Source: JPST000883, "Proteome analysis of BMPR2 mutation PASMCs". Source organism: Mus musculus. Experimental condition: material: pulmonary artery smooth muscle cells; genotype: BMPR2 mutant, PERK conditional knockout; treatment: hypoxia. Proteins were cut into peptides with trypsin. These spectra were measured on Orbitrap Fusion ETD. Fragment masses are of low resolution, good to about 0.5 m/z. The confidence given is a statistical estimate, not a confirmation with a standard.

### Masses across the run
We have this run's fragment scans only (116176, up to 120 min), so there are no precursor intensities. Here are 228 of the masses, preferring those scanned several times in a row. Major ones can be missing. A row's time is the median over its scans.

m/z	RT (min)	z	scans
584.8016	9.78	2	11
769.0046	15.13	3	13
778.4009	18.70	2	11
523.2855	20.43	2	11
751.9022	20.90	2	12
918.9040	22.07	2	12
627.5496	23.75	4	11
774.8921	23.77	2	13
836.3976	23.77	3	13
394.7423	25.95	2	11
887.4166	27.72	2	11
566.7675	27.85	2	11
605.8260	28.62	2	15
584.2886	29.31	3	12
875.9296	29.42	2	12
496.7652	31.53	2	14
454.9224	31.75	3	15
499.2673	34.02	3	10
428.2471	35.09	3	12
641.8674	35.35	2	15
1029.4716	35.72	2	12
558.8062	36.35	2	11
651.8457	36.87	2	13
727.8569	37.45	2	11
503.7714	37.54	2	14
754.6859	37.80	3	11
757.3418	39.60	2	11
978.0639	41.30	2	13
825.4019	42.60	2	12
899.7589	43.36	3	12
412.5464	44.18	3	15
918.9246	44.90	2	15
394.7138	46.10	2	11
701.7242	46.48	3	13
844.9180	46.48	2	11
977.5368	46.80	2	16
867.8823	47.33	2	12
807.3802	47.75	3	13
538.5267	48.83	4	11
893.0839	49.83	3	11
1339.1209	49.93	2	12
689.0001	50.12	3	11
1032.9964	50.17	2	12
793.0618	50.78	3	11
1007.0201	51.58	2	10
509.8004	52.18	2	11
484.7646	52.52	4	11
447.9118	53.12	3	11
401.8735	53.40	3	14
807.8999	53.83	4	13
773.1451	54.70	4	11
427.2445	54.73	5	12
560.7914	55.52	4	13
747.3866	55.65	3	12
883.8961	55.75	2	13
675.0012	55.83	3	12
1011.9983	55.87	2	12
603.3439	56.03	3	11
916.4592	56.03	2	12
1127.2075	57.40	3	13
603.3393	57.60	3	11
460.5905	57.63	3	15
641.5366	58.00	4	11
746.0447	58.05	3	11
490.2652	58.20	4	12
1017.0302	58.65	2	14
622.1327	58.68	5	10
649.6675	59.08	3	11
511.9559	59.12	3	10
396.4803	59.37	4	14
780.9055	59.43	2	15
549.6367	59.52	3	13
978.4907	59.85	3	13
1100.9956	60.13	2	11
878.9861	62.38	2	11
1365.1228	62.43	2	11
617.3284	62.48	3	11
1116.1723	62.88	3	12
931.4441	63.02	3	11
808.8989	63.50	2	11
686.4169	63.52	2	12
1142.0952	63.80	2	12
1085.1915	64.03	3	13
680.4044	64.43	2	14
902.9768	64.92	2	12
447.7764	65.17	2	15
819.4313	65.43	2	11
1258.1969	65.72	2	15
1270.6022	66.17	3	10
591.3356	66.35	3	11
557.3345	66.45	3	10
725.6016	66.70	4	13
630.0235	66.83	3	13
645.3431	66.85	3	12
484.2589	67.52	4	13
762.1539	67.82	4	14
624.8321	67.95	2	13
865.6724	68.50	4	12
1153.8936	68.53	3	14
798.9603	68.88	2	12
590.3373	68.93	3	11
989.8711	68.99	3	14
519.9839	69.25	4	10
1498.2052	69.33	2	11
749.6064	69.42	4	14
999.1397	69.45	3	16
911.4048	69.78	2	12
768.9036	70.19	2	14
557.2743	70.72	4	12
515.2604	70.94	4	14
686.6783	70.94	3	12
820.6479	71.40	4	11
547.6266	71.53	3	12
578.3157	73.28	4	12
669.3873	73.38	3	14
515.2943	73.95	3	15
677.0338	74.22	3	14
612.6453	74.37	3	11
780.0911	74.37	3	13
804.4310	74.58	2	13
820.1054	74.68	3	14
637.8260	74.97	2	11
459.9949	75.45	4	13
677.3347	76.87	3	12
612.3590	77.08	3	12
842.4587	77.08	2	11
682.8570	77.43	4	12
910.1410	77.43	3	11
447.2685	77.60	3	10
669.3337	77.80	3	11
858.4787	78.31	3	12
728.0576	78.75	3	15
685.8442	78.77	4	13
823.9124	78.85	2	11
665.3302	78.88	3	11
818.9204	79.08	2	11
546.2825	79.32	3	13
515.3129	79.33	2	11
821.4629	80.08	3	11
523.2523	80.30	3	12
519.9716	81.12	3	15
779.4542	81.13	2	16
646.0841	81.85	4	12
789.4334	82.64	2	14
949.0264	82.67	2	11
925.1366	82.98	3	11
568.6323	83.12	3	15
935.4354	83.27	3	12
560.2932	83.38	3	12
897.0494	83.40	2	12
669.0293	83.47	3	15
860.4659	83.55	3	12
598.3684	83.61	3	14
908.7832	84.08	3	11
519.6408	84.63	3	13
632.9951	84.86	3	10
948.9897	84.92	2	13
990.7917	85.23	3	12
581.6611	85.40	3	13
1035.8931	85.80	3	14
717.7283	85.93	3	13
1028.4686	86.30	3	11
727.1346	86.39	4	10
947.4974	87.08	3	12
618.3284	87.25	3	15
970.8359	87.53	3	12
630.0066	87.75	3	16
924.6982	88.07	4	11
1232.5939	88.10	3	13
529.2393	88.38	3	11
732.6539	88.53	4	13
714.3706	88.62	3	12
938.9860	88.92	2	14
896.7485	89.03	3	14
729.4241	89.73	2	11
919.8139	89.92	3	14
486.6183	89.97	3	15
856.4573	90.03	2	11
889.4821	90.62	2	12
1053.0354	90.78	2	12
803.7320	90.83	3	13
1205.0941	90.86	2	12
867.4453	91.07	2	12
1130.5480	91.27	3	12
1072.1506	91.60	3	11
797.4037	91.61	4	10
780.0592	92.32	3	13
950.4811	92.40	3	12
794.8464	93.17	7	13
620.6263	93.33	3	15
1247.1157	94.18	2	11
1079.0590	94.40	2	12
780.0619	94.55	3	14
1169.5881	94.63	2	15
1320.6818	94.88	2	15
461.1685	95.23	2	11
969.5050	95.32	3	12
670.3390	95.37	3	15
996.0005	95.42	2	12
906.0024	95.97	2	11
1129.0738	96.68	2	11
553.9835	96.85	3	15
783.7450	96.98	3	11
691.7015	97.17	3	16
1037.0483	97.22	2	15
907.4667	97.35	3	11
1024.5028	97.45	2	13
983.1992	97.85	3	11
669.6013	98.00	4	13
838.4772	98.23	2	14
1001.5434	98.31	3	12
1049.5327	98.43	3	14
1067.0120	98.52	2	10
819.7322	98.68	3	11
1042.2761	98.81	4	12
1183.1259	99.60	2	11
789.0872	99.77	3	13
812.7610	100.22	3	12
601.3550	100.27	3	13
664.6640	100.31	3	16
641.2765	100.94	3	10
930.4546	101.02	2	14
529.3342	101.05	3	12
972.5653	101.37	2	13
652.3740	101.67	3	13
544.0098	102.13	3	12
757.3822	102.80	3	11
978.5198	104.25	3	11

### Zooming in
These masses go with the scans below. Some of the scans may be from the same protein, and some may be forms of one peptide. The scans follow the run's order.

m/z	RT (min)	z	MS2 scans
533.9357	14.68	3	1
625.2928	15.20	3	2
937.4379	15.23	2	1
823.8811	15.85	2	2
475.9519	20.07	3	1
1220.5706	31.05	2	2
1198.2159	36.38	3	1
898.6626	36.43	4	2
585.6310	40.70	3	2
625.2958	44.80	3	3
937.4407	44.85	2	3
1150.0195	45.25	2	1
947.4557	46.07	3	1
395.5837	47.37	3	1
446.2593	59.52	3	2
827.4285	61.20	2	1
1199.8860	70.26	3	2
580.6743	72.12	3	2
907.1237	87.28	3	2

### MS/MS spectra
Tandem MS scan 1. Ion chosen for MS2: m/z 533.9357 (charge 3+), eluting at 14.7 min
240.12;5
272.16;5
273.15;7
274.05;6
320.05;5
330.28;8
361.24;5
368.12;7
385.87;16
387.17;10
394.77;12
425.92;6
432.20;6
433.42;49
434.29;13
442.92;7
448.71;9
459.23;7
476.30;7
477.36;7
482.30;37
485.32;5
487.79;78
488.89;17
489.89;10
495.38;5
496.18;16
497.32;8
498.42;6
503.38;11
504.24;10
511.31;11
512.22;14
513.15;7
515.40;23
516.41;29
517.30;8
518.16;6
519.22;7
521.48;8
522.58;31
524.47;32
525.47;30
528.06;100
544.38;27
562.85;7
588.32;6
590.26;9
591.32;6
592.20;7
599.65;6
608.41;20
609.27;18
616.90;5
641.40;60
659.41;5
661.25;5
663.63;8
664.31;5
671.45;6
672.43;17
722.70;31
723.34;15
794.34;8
Annotation: 659.41 [y5] | 330.28 [y5++] | 394.77 [y6++ +E] | 459.23 [y7++ +E] | 487.79 [y8++ +G] | 672.43 [y11++ +QQL] | 448.71 [y11+++] | 641.40 [y5-H2O] | 385.87 [y6-H2O++] | 240.12 [b2-NH3] | 496.18 [b4-NH3] | 544.38 [y9++ or y4-H2O] | 608.41 [y10++ or b5-H2O] | 528.06 [precursor-H2O+++]
Potential peptides: {"QQQQLGEEPQKMR": 0.99}
Source protein: Semaphorin-3C (Sema3c, Q62181)

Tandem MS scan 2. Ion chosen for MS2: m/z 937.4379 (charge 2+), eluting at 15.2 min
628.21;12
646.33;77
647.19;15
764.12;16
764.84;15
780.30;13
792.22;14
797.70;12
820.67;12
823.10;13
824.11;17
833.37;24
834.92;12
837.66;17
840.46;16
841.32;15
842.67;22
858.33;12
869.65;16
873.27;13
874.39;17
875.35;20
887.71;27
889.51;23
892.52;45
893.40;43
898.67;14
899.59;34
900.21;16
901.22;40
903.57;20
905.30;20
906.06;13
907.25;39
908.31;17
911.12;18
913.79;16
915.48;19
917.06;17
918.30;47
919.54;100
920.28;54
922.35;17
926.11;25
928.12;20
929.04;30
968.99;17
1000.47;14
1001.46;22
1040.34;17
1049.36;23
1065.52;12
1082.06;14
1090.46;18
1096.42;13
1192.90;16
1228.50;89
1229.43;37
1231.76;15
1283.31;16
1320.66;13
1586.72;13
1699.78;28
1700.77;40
Annotation: 646.33 [y5] | 874.39 [y7 +ID] | 1090.46 [y9 +SE] | 1320.66 [y11 +VM] | 1586.72 [y13 +EH] | 1000.47 [b8] | 1228.50 [b10 +ID] | 1699.78 [b14] | 1096.42 [b9-NH3] | 647.19 [y5 13C] | 1229.43 [b10 13C]
Potential peptides: {"MREHVMSEIDNNKDR": 0.90}
Source protein: Nucleobindin-2 (Nucb2, P81117)

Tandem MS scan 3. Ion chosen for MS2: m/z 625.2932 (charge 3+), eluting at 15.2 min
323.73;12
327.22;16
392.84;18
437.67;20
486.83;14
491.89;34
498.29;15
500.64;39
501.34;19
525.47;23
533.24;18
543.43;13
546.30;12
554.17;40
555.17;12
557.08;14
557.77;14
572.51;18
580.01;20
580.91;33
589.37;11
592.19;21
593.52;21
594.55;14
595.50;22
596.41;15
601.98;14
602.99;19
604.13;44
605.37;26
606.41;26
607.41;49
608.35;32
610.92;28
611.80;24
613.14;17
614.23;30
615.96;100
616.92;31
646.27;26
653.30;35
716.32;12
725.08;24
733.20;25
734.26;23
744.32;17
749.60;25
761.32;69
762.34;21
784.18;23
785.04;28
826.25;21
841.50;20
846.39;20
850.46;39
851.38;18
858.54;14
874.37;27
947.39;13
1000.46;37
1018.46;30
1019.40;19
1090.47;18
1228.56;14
The same neutral mass as scan 2, in a different charge state and at about the same time. Recurring here: that scan's b8, b10, y5, y7 and y9.
Annotation: 646.27 [y5] | 323.73 [y5++] | 761.32 [y6 +D] | 874.37 [y7 +I] | 437.67 [y7++] | 1090.47 [y9 +SE] | 554.17 [b4] | 653.30 [b5 +V] | 327.22 [b5++] | 392.84 [b6++ +M] | 1000.46 [b8 +SE] | 500.64 [b8++] | 1228.56 [b10 +ID] | 850.46 [b14++] | 744.32 [y6-NH3] | 491.89 [b8-H2O++] | 841.50 [b14-H2O++] | 555.17 [b4 13C] | 762.34 [y6 13C]
Potential peptides: {"MREHVMSEIDNNKDR": 0.99}
Source protein: Nucleobindin-2 (Nucb2, P81117)

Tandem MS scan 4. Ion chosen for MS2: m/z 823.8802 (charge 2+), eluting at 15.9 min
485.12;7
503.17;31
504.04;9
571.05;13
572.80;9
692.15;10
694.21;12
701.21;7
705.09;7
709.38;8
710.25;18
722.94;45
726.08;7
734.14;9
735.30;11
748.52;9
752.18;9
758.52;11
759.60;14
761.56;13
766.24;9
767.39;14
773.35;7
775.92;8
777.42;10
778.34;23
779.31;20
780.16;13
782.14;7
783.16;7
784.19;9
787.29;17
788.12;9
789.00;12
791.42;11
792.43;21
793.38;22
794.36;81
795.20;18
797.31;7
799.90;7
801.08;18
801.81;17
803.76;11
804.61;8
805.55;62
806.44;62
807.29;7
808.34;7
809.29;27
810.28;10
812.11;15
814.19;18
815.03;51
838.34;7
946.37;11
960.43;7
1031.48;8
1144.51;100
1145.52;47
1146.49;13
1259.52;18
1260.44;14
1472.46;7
Annotation: 752.18 [y6] | 809.29 [y7 +G] | 946.37 [y8 +H] | 1144.51 [y10 +PT] | 572.80 [y10++] | 1259.52 [y11 +D] | 694.21 [y12++ +K] | 722.94 [y13++ +G] | 758.52 [y14++ +A] | 503.17 [b5] | 701.21 [b7 +PT] | 838.34 [b8 +H] | 1472.46 [b14] | 735.30 [y6-NH3] | 485.12 [b5-H2O] | 815.03 [precursor-H2O++] | 504.04 [b5 13C] | 810.28 [y7 13C] | 1145.52 [y10 13C] | 1260.44 [y11 13C]
Potential peptides: {"MAGKDPTHGC[Carbamidomethyl]GNFVR": 0.99}
Source protein: Semaphorin-3C (Sema3c, Q62181)

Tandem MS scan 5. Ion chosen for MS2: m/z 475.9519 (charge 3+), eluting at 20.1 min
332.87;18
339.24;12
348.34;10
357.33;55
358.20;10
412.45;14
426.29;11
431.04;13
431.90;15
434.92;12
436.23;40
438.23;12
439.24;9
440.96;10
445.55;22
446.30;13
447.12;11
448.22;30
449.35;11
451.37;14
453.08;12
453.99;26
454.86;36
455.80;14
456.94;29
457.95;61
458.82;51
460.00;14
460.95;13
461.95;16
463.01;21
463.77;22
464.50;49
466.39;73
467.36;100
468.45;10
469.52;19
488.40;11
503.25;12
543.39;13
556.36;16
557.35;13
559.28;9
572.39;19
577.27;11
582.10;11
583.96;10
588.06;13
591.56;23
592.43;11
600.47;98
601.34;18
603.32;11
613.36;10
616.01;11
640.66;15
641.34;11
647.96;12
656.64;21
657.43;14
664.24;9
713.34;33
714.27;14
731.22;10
Annotation: 503.25 [y4] | 543.39 [y9++] | 600.47 [y10++ +N] | 640.66 [b11++] | 357.33 [y6++ or b6++] | 713.34 [b6 or y6]
Potential peptides: {"ILNTRDPIVKEK": 0.50}
Source protein: Armadillo repeat-containing X-linked protein 3 (Armcx3, Q8BHS6), if the peptide is right

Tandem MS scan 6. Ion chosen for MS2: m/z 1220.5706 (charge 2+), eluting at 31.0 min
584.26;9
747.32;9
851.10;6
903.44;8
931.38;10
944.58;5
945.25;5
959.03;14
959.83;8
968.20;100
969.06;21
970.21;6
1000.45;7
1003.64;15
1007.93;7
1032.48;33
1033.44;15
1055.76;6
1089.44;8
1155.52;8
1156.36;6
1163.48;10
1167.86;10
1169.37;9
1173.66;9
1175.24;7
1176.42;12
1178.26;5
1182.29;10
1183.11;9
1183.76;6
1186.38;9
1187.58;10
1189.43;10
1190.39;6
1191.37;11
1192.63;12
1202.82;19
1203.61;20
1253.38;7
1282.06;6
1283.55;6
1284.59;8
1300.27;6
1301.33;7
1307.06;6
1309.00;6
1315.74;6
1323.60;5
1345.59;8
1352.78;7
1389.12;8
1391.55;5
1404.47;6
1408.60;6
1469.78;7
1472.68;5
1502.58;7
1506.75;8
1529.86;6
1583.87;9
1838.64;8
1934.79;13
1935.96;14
Annotation: 584.26 [y6] | 747.32 [y7 +Y] | 1032.48 [y10 +PGM] | 1169.37 [y11 +H] | 1283.55 [y12 +N] | 1934.79 [y19] | 968.20 [y19++] | 1003.64 [y20++ +A] | 1408.60 [b14] | 959.03 [y19-H2O++] | 1253.38 [b13-H2O] | 1391.55 [b14-NH3] | 1838.64 [b18-H2O] | 1033.44 [y10 13C] | 1935.96 [y19 13C]
Potential peptides: {"EAAYAPPASGNQNHPGMYPVSGPK": 0.90}
Source protein: Lipoma-preferred partner homolog (Lpp, Q8BFW7)

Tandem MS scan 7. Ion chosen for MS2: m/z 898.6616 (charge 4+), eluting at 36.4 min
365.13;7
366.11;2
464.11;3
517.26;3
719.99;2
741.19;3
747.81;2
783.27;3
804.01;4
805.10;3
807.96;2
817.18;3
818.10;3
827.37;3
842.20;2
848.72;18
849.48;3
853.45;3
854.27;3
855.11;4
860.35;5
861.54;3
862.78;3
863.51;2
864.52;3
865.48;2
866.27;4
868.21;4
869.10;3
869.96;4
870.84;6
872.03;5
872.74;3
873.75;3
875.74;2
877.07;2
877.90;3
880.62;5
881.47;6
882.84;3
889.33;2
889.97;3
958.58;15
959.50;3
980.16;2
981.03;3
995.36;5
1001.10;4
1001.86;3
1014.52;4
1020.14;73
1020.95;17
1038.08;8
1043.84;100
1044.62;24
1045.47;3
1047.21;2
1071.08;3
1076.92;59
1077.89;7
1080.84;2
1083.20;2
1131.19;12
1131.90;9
Annotation: 958.58 [y25+++] | 1020.14 [y27+++ +GQ] | 1076.92 [y29+++ +VA] | 1131.19 [y30+++ +Y] | 365.13 [b3 +NSY] | 464.11 [b4 +V] | 517.26 [b5-H2O] | 1043.84 [y18++ or y28+++] | 366.11 [b3 13C]
Potential peptides: {"NSYVAGQYDDAASYKHLNSHMNALHQGMQANR": 0.90}
Source protein: Glucose-6-phosphate 1-dehydrogenase X (G6pdx, Q00612)

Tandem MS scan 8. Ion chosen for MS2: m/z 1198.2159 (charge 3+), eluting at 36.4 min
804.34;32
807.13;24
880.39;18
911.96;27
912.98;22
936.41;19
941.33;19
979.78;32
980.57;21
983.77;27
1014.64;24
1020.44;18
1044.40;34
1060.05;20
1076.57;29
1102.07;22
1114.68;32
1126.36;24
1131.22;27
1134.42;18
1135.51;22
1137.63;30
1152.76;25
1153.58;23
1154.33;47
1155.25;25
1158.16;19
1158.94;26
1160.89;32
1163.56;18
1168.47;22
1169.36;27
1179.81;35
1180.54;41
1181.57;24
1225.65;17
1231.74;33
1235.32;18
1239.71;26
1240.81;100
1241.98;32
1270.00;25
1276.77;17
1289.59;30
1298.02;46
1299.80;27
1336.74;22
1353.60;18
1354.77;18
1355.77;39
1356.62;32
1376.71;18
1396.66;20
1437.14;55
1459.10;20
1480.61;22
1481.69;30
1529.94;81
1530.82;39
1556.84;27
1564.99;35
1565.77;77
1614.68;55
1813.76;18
Annotation: 804.34 [y7] | 941.33 [y8 +H] | 1239.71 [y11 +NAL] | 911.96 [y16++] | 1044.40 [y18++ +KH] | 1126.36 [y19++ +Y] | 1240.81 [y22++ +AAS] | 1298.02 [y23++ +D] | 1355.77 [y24++ +D] | 1437.14 [y25++ +Y] | 1529.94 [y27++ +GQ] | 1020.44 [y27+++] | 1564.99 [y28++ +A] | 1614.68 [y29++ +V] | 1270.00 [b23++] | 1459.10 [b26++ +LHQ] | 1353.60 [y12-NH3] | 1168.47 [b21-H2O++] | 1225.65 [b22-H2O++] | 1354.77 [y12-NH3 13C]
Potential peptides: {"NSYVAGQYDDAASYKHLN[Deamidated]SHMNALHQGMQANR": 0.85, "NSYVAGQYDDAASYKHLNSHMN[Deamidated]ALHQGMQANR": 0.05}
Source protein: Glucose-6-phosphate 1-dehydrogenase X (G6pdx, Q00612)

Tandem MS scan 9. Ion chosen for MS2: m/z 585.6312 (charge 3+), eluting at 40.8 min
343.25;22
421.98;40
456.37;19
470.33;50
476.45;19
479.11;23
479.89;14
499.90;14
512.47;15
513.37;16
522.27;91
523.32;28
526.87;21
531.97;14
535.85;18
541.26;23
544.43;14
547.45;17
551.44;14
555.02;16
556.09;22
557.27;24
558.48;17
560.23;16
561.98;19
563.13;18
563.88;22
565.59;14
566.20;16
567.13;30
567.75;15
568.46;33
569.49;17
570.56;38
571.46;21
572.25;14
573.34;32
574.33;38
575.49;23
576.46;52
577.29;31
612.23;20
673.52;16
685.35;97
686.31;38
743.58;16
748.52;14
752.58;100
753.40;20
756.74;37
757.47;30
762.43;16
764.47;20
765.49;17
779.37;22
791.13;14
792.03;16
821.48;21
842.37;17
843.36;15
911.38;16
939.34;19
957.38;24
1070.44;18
Annotation: 522.27 [y4] | 685.35 [y5 +Y] | 752.58 [y12++] | 957.38 [b8] | 479.11 [b8++] | 1070.44 [b9 +I] | 535.85 [b9++] | 791.13 [b13++] | 523.32 [y4 13C] | 686.31 [y5 13C]
Potential peptides: {"NHPLMYNSIYPIHR": 0.90}
Source protein: Semaphorin-3C (Sema3c, Q62181)

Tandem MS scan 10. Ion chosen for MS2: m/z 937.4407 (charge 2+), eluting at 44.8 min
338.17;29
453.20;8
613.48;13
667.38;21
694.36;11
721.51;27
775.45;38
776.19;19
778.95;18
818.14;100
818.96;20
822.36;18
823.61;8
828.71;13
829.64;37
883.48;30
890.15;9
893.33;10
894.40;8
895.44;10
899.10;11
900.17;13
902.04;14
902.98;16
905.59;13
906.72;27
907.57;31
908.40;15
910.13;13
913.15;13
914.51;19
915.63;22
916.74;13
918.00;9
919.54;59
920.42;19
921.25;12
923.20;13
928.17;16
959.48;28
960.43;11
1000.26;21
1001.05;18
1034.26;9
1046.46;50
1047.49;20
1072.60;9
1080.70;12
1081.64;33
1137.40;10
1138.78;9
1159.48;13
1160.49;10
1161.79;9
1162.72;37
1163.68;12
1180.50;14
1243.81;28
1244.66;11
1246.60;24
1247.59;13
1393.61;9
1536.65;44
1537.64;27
Annotation: 338.17 [y2 +YR] | 694.36 [y5 +QLD] | 822.36 [y6 +Q] | 959.48 [y7 +H] | 1046.46 [y8 +S] | 1159.48 [y9 +L] | 1246.60 [y10 +S] | 1393.61 [y11 +F] | 778.95 [y12++ +Y] | 1180.50 [b10] | 1536.65 [b13 +QLD] | 960.43 [y7 13C] | 1047.49 [y8 13C] | 1160.49 [y9 13C] | 1247.59 [y10 13C] | 1537.64 [b13 13C]
Potential peptides: {"TSEYFSLSHQQLDYR": 0.99}
Source protein: Semaphorin-3C (Sema3c, Q62181)

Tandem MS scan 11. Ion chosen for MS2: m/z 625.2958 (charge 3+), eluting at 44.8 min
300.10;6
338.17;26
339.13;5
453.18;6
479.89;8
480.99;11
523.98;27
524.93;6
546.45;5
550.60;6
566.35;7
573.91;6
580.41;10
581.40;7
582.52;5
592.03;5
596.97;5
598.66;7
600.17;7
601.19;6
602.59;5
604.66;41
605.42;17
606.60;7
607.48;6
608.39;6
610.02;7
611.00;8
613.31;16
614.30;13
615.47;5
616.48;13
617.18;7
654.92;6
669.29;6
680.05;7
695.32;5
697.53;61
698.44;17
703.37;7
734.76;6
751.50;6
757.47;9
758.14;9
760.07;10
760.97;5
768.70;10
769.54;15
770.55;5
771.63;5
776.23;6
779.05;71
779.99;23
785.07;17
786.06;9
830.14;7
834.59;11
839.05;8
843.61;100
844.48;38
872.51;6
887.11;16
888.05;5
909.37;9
Annotation: 338.17 [y2 +YR] | 453.18 [y3 +D] | 566.35 [y4 +L] | 523.98 [y8++] | 580.41 [y9++ +L] | 697.53 [y11++ +FS] | 779.05 [y12++ +Y] | 843.61 [y13++ +E] | 887.11 [y14++ +S] | 654.92 [b11++] | 768.70 [b13++ +LD] | 834.59 [y13-H2O++] | 300.10 [b3-H2O] | 760.07 [b13-H2O++]
Potential peptides: {"TSEYFSLSHQQLDYR": 0.99}
Source protein: Semaphorin-3C (Sema3c, Q62181)

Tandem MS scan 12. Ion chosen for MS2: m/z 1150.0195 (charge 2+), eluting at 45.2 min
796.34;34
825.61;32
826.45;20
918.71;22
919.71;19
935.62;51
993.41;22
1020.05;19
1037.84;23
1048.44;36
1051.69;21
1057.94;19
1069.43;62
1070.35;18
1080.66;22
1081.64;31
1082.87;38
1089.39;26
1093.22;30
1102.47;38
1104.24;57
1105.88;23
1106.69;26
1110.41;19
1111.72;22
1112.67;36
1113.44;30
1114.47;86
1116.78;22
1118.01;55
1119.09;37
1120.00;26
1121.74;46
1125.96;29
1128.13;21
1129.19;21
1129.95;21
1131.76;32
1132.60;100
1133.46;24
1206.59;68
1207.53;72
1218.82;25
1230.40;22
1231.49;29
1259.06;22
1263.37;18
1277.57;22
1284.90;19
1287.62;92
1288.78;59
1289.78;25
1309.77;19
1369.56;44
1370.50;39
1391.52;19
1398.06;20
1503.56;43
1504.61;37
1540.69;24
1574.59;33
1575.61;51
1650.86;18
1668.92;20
Annotation: 796.34 [y7] | 1069.43 [y9 +C[Carbamidomethyl]I] | 1206.59 [y10 +H] | 1369.56 [y11 +Y] | 935.62 [y16++] | 1106.69 [y19++ +VQD] | 1230.40 [b11] | 1503.56 [b13 +C[Carbamidomethyl]I] | 1574.59 [b14 +A] | 1070.35 [y9 13C] | 1370.50 [y11 13C] | 1504.61 [b13 13C]
Potential peptides: {"SVQDSDQGLYHC[Carbamidomethyl]IATENSFK": 0.90}
Source protein: Semaphorin-3C (Sema3c, Q62181)

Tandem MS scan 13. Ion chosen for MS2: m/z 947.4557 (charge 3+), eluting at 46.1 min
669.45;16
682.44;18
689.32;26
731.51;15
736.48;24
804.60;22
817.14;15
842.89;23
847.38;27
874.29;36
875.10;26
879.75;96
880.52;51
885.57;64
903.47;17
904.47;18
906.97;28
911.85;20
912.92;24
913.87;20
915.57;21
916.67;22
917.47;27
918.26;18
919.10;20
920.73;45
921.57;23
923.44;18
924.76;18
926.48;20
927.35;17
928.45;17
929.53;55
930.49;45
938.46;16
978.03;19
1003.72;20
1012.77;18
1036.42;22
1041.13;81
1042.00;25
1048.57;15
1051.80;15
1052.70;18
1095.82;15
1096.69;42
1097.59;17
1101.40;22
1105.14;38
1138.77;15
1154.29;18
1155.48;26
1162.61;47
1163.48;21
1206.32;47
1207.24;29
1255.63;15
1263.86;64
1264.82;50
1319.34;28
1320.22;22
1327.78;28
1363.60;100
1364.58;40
Annotation: 1036.42 [y9] | 669.45 [y12++ +ATE] | 874.29 [y15++ +HC[Carbamidomethyl]I] | 1012.77 [y17++ +LY] | 1041.13 [y18++ +G] | 1105.14 [y19++ +Q] | 1162.61 [y20++ +D] | 1206.32 [y21++ +S] | 1263.86 [y22++ +D] | 1327.78 [y23++ +Q] | 885.57 [y23+++] | 1255.63 [b22++] | 1003.72 [b18++ or y17-H2O++]
Potential peptides: {"SVQDSDQGLYHC[Carbamidomethyl]IATENSFKQTIAK": 0.99}
Source protein: Semaphorin-3C (Sema3c, Q62181)

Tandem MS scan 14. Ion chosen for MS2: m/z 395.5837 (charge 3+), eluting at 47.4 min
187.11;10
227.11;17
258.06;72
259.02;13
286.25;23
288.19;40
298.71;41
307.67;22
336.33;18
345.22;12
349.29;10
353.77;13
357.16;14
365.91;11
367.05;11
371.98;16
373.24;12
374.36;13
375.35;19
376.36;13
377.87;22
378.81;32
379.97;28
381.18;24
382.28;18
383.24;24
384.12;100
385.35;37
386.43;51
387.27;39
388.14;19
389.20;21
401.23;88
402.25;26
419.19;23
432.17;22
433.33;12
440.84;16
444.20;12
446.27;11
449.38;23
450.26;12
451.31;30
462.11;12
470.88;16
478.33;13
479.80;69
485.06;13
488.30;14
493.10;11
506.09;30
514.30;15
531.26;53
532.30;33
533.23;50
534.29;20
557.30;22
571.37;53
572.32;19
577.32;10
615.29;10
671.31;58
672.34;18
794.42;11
Annotation: 288.19 [y2 +IR] | 401.23 [y3 +L] | 514.30 [y4 +L] | 571.37 [y5 +G] | 286.25 [y5++] | 444.20 [y8++ +TSQ] | 479.80 [y9++ +A] | 227.11 [b2 +II] | 307.67 [b6++] | 671.31 [b7 +G] | 336.33 [b7++] | 449.38 [b9++ +LL] | 506.09 [b10++ +I] | 298.71 [b6-H2O++] | 402.25 [y3 13C] | 572.32 [y5 13C] | 672.34 [b7 13C]
Potential peptides: {"IIATSQGLLIR": 0.99}
Source protein: Semaphorin-3C (Sema3c, Q62181)

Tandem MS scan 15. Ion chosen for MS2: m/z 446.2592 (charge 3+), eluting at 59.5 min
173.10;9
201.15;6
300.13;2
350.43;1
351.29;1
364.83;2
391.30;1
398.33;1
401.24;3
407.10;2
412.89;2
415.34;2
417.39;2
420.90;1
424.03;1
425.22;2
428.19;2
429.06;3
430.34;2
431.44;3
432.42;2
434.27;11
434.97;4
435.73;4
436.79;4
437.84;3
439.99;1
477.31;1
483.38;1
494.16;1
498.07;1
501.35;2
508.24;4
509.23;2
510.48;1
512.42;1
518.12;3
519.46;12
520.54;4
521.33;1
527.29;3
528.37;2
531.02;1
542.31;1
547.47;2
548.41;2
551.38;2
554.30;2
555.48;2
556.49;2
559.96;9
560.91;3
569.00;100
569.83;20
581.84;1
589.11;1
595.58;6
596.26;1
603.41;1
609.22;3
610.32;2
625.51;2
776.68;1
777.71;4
Annotation: 508.24 [y4] | 609.22 [y5 +T] | 519.46 [y8++ +NKW] | 569.00 [y9++ +V] | 201.15 [b2 +SL] | 364.83 [b6++] | 559.96 [y9-H2O++] | 173.10 [a2]
Potential peptides: {"SLVNKWTTFLK": 0.99}
Source protein: Semaphorin-3C (Sema3c, Q62181) (or a close relative)

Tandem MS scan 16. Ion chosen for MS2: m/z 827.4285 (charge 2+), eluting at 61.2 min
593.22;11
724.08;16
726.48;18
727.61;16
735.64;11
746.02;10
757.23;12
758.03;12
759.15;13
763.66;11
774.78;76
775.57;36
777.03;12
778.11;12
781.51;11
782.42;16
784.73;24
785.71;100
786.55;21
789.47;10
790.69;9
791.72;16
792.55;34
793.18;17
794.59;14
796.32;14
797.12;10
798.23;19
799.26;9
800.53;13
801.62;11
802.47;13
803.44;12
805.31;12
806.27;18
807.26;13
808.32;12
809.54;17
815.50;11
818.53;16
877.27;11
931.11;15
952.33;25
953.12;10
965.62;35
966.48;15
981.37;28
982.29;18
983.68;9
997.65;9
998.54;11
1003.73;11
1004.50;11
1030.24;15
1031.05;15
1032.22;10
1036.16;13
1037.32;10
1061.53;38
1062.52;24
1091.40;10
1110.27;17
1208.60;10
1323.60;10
Annotation: 1061.53 [y9] | 1208.60 [y10 +F] | 1323.60 [y11 +D] | 777.03 [y13++ +TK] | 593.22 [b5] | 805.31 [b7 +PD] | 818.53 [precursor-H2O++] | 1062.52 [y9 13C]
Potential peptides: {"TTKDFPDDVVTFIR": 0.90}
Source protein: Semaphorin-3C (Sema3c, Q62181)

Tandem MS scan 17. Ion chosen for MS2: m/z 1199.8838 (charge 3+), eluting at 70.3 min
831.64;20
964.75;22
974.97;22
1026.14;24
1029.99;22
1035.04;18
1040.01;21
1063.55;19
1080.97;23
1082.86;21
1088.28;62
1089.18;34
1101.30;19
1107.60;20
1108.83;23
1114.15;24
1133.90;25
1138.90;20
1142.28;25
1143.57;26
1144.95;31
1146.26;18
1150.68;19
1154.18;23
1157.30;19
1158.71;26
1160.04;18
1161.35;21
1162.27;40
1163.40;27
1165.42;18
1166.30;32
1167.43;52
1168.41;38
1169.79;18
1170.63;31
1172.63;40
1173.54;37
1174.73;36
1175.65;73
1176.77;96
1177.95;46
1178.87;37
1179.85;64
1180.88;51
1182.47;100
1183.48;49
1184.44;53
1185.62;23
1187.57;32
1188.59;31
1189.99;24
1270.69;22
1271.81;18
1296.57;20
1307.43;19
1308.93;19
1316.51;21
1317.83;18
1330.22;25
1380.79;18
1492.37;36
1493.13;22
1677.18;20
Annotation: none
Potential peptides: unidentified

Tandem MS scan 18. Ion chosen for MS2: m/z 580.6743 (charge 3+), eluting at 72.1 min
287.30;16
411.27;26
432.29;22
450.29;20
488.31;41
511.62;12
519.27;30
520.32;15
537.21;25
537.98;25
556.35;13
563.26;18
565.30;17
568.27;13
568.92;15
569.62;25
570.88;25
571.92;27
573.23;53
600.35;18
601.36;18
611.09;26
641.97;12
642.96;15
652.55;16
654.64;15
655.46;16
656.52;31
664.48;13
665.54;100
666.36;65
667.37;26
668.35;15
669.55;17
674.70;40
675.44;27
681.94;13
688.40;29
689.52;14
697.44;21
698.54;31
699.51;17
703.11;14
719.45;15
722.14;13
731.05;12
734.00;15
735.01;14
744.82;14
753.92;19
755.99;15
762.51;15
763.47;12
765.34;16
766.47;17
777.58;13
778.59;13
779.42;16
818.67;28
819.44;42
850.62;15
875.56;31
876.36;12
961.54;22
Annotation: 432.29 [y4] | 519.27 [y5 +S] | 666.36 [y6 +F] | 779.42 [y7 +L] | 488.31 [y9++ +PV] | 665.54 [y12++ +PQE] | 722.14 [y13++ +I] | 778.59 [y14++ +I] | 411.27 [b4] | 765.34 [b7 +PQE] | 961.54 [b9 +PV] | 734.00 [b14++] | 656.52 [y12-H2O++] | 667.37 [y6 13C]
Potential peptides: {"LAIIPQEPVLFSGTVR": 0.99}
Source protein: ATP-binding cassette sub-family C member 5 (Abcc5, Q9R1X5)

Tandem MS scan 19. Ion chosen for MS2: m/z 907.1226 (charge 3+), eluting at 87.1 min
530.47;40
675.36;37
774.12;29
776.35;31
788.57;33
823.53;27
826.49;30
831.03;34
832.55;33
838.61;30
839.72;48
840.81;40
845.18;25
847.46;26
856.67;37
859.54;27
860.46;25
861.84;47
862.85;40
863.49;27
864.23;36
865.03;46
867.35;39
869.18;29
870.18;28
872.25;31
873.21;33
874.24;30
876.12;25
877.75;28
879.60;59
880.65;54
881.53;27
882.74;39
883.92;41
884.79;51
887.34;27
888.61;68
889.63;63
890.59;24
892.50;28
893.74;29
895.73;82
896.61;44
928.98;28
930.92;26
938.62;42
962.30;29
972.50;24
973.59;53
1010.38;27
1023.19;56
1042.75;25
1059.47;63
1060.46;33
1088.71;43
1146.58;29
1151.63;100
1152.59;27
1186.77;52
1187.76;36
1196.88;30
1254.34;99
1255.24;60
Annotation: 776.35 [y7] | 962.30 [y8 +W] | 1059.47 [y9 +P] | 1146.58 [y10 +S] | 788.57 [y13++ +DKW] | 888.61 [y15++ +VT] | 973.59 [y17++ +AV] | 1088.71 [y19++ +MV] | 1196.88 [y21++ +SE] | 1254.34 [y22++ +D] | 831.03 [b15++] | 879.60 [b16++ +P] | 972.50 [b17++ +W] | 1151.63 [b20++ +TWA] | 928.98 [y16-H2O++] | 675.36 [y6 or b6] | 1023.19 [y18++ or b18++] | 1060.46 [y9 13C]
Potential peptides: {"VLDSEMVAVVTDKWSPWTWAGSVR": 0.99}
Source protein: Semaphorin-3C (Sema3c, Q62181)

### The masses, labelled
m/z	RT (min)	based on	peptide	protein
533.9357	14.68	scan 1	QQQQLGEEPQKMR	Sema3c
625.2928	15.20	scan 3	MREHVMSEIDNNKDR	Nucb2
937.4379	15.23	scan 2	MREHVMSEIDNNKDR	Nucb2
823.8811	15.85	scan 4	MAGKDPTHGC[Carbamidomethyl]GNFVR	Sema3c
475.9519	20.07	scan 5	ILNTRDPIVKEK (uncertain)	Armcx3, if the peptide is right
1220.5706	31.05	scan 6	EAAYAPPASGNQNHPGMYPVSGPK	Lpp
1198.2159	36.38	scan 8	NSYVAGQYDDAASYKHLN[Deamidated]SHMNALHQGMQANR	G6pdx
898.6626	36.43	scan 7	NSYVAGQYDDAASYKHLNSHMNALHQGMQANR	G6pdx
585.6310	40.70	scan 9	NHPLMYNSIYPIHR	Sema3c
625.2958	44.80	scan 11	TSEYFSLSHQQLDYR	Sema3c
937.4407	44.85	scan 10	TSEYFSLSHQQLDYR	Sema3c
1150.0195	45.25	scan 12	SVQDSDQGLYHC[Carbamidomethyl]IATENSFK	Sema3c
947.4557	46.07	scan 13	SVQDSDQGLYHC[Carbamidomethyl]IATENSFKQTIAK	Sema3c
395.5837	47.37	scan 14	IIATSQGLLIR	Sema3c
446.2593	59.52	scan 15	SLVNKWTTFLK	Sema3c (or a close relative)
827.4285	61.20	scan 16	TTKDFPDDVVTFIR	Sema3c
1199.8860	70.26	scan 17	unknown	-
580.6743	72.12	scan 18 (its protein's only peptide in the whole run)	LAIIPQEPVLFSGTVR	Abcc5 (rests on one peptide)
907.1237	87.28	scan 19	VLDSEMVAVVTDKWSPWTWAGSVR	Sema3c

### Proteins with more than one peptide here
- Scans 1, 4, 9, 10, 11, 12, 13, 14, 15, 16 and 19: 10 peptides of Semaphorin-3C (Sema3c, Q62181). These scans cover residues 41-55, 103-117, 275-285, 389-416, 621-656, 661-684 and 714-726 of its 751 residues. 1 of the peptides could also come from a close relative.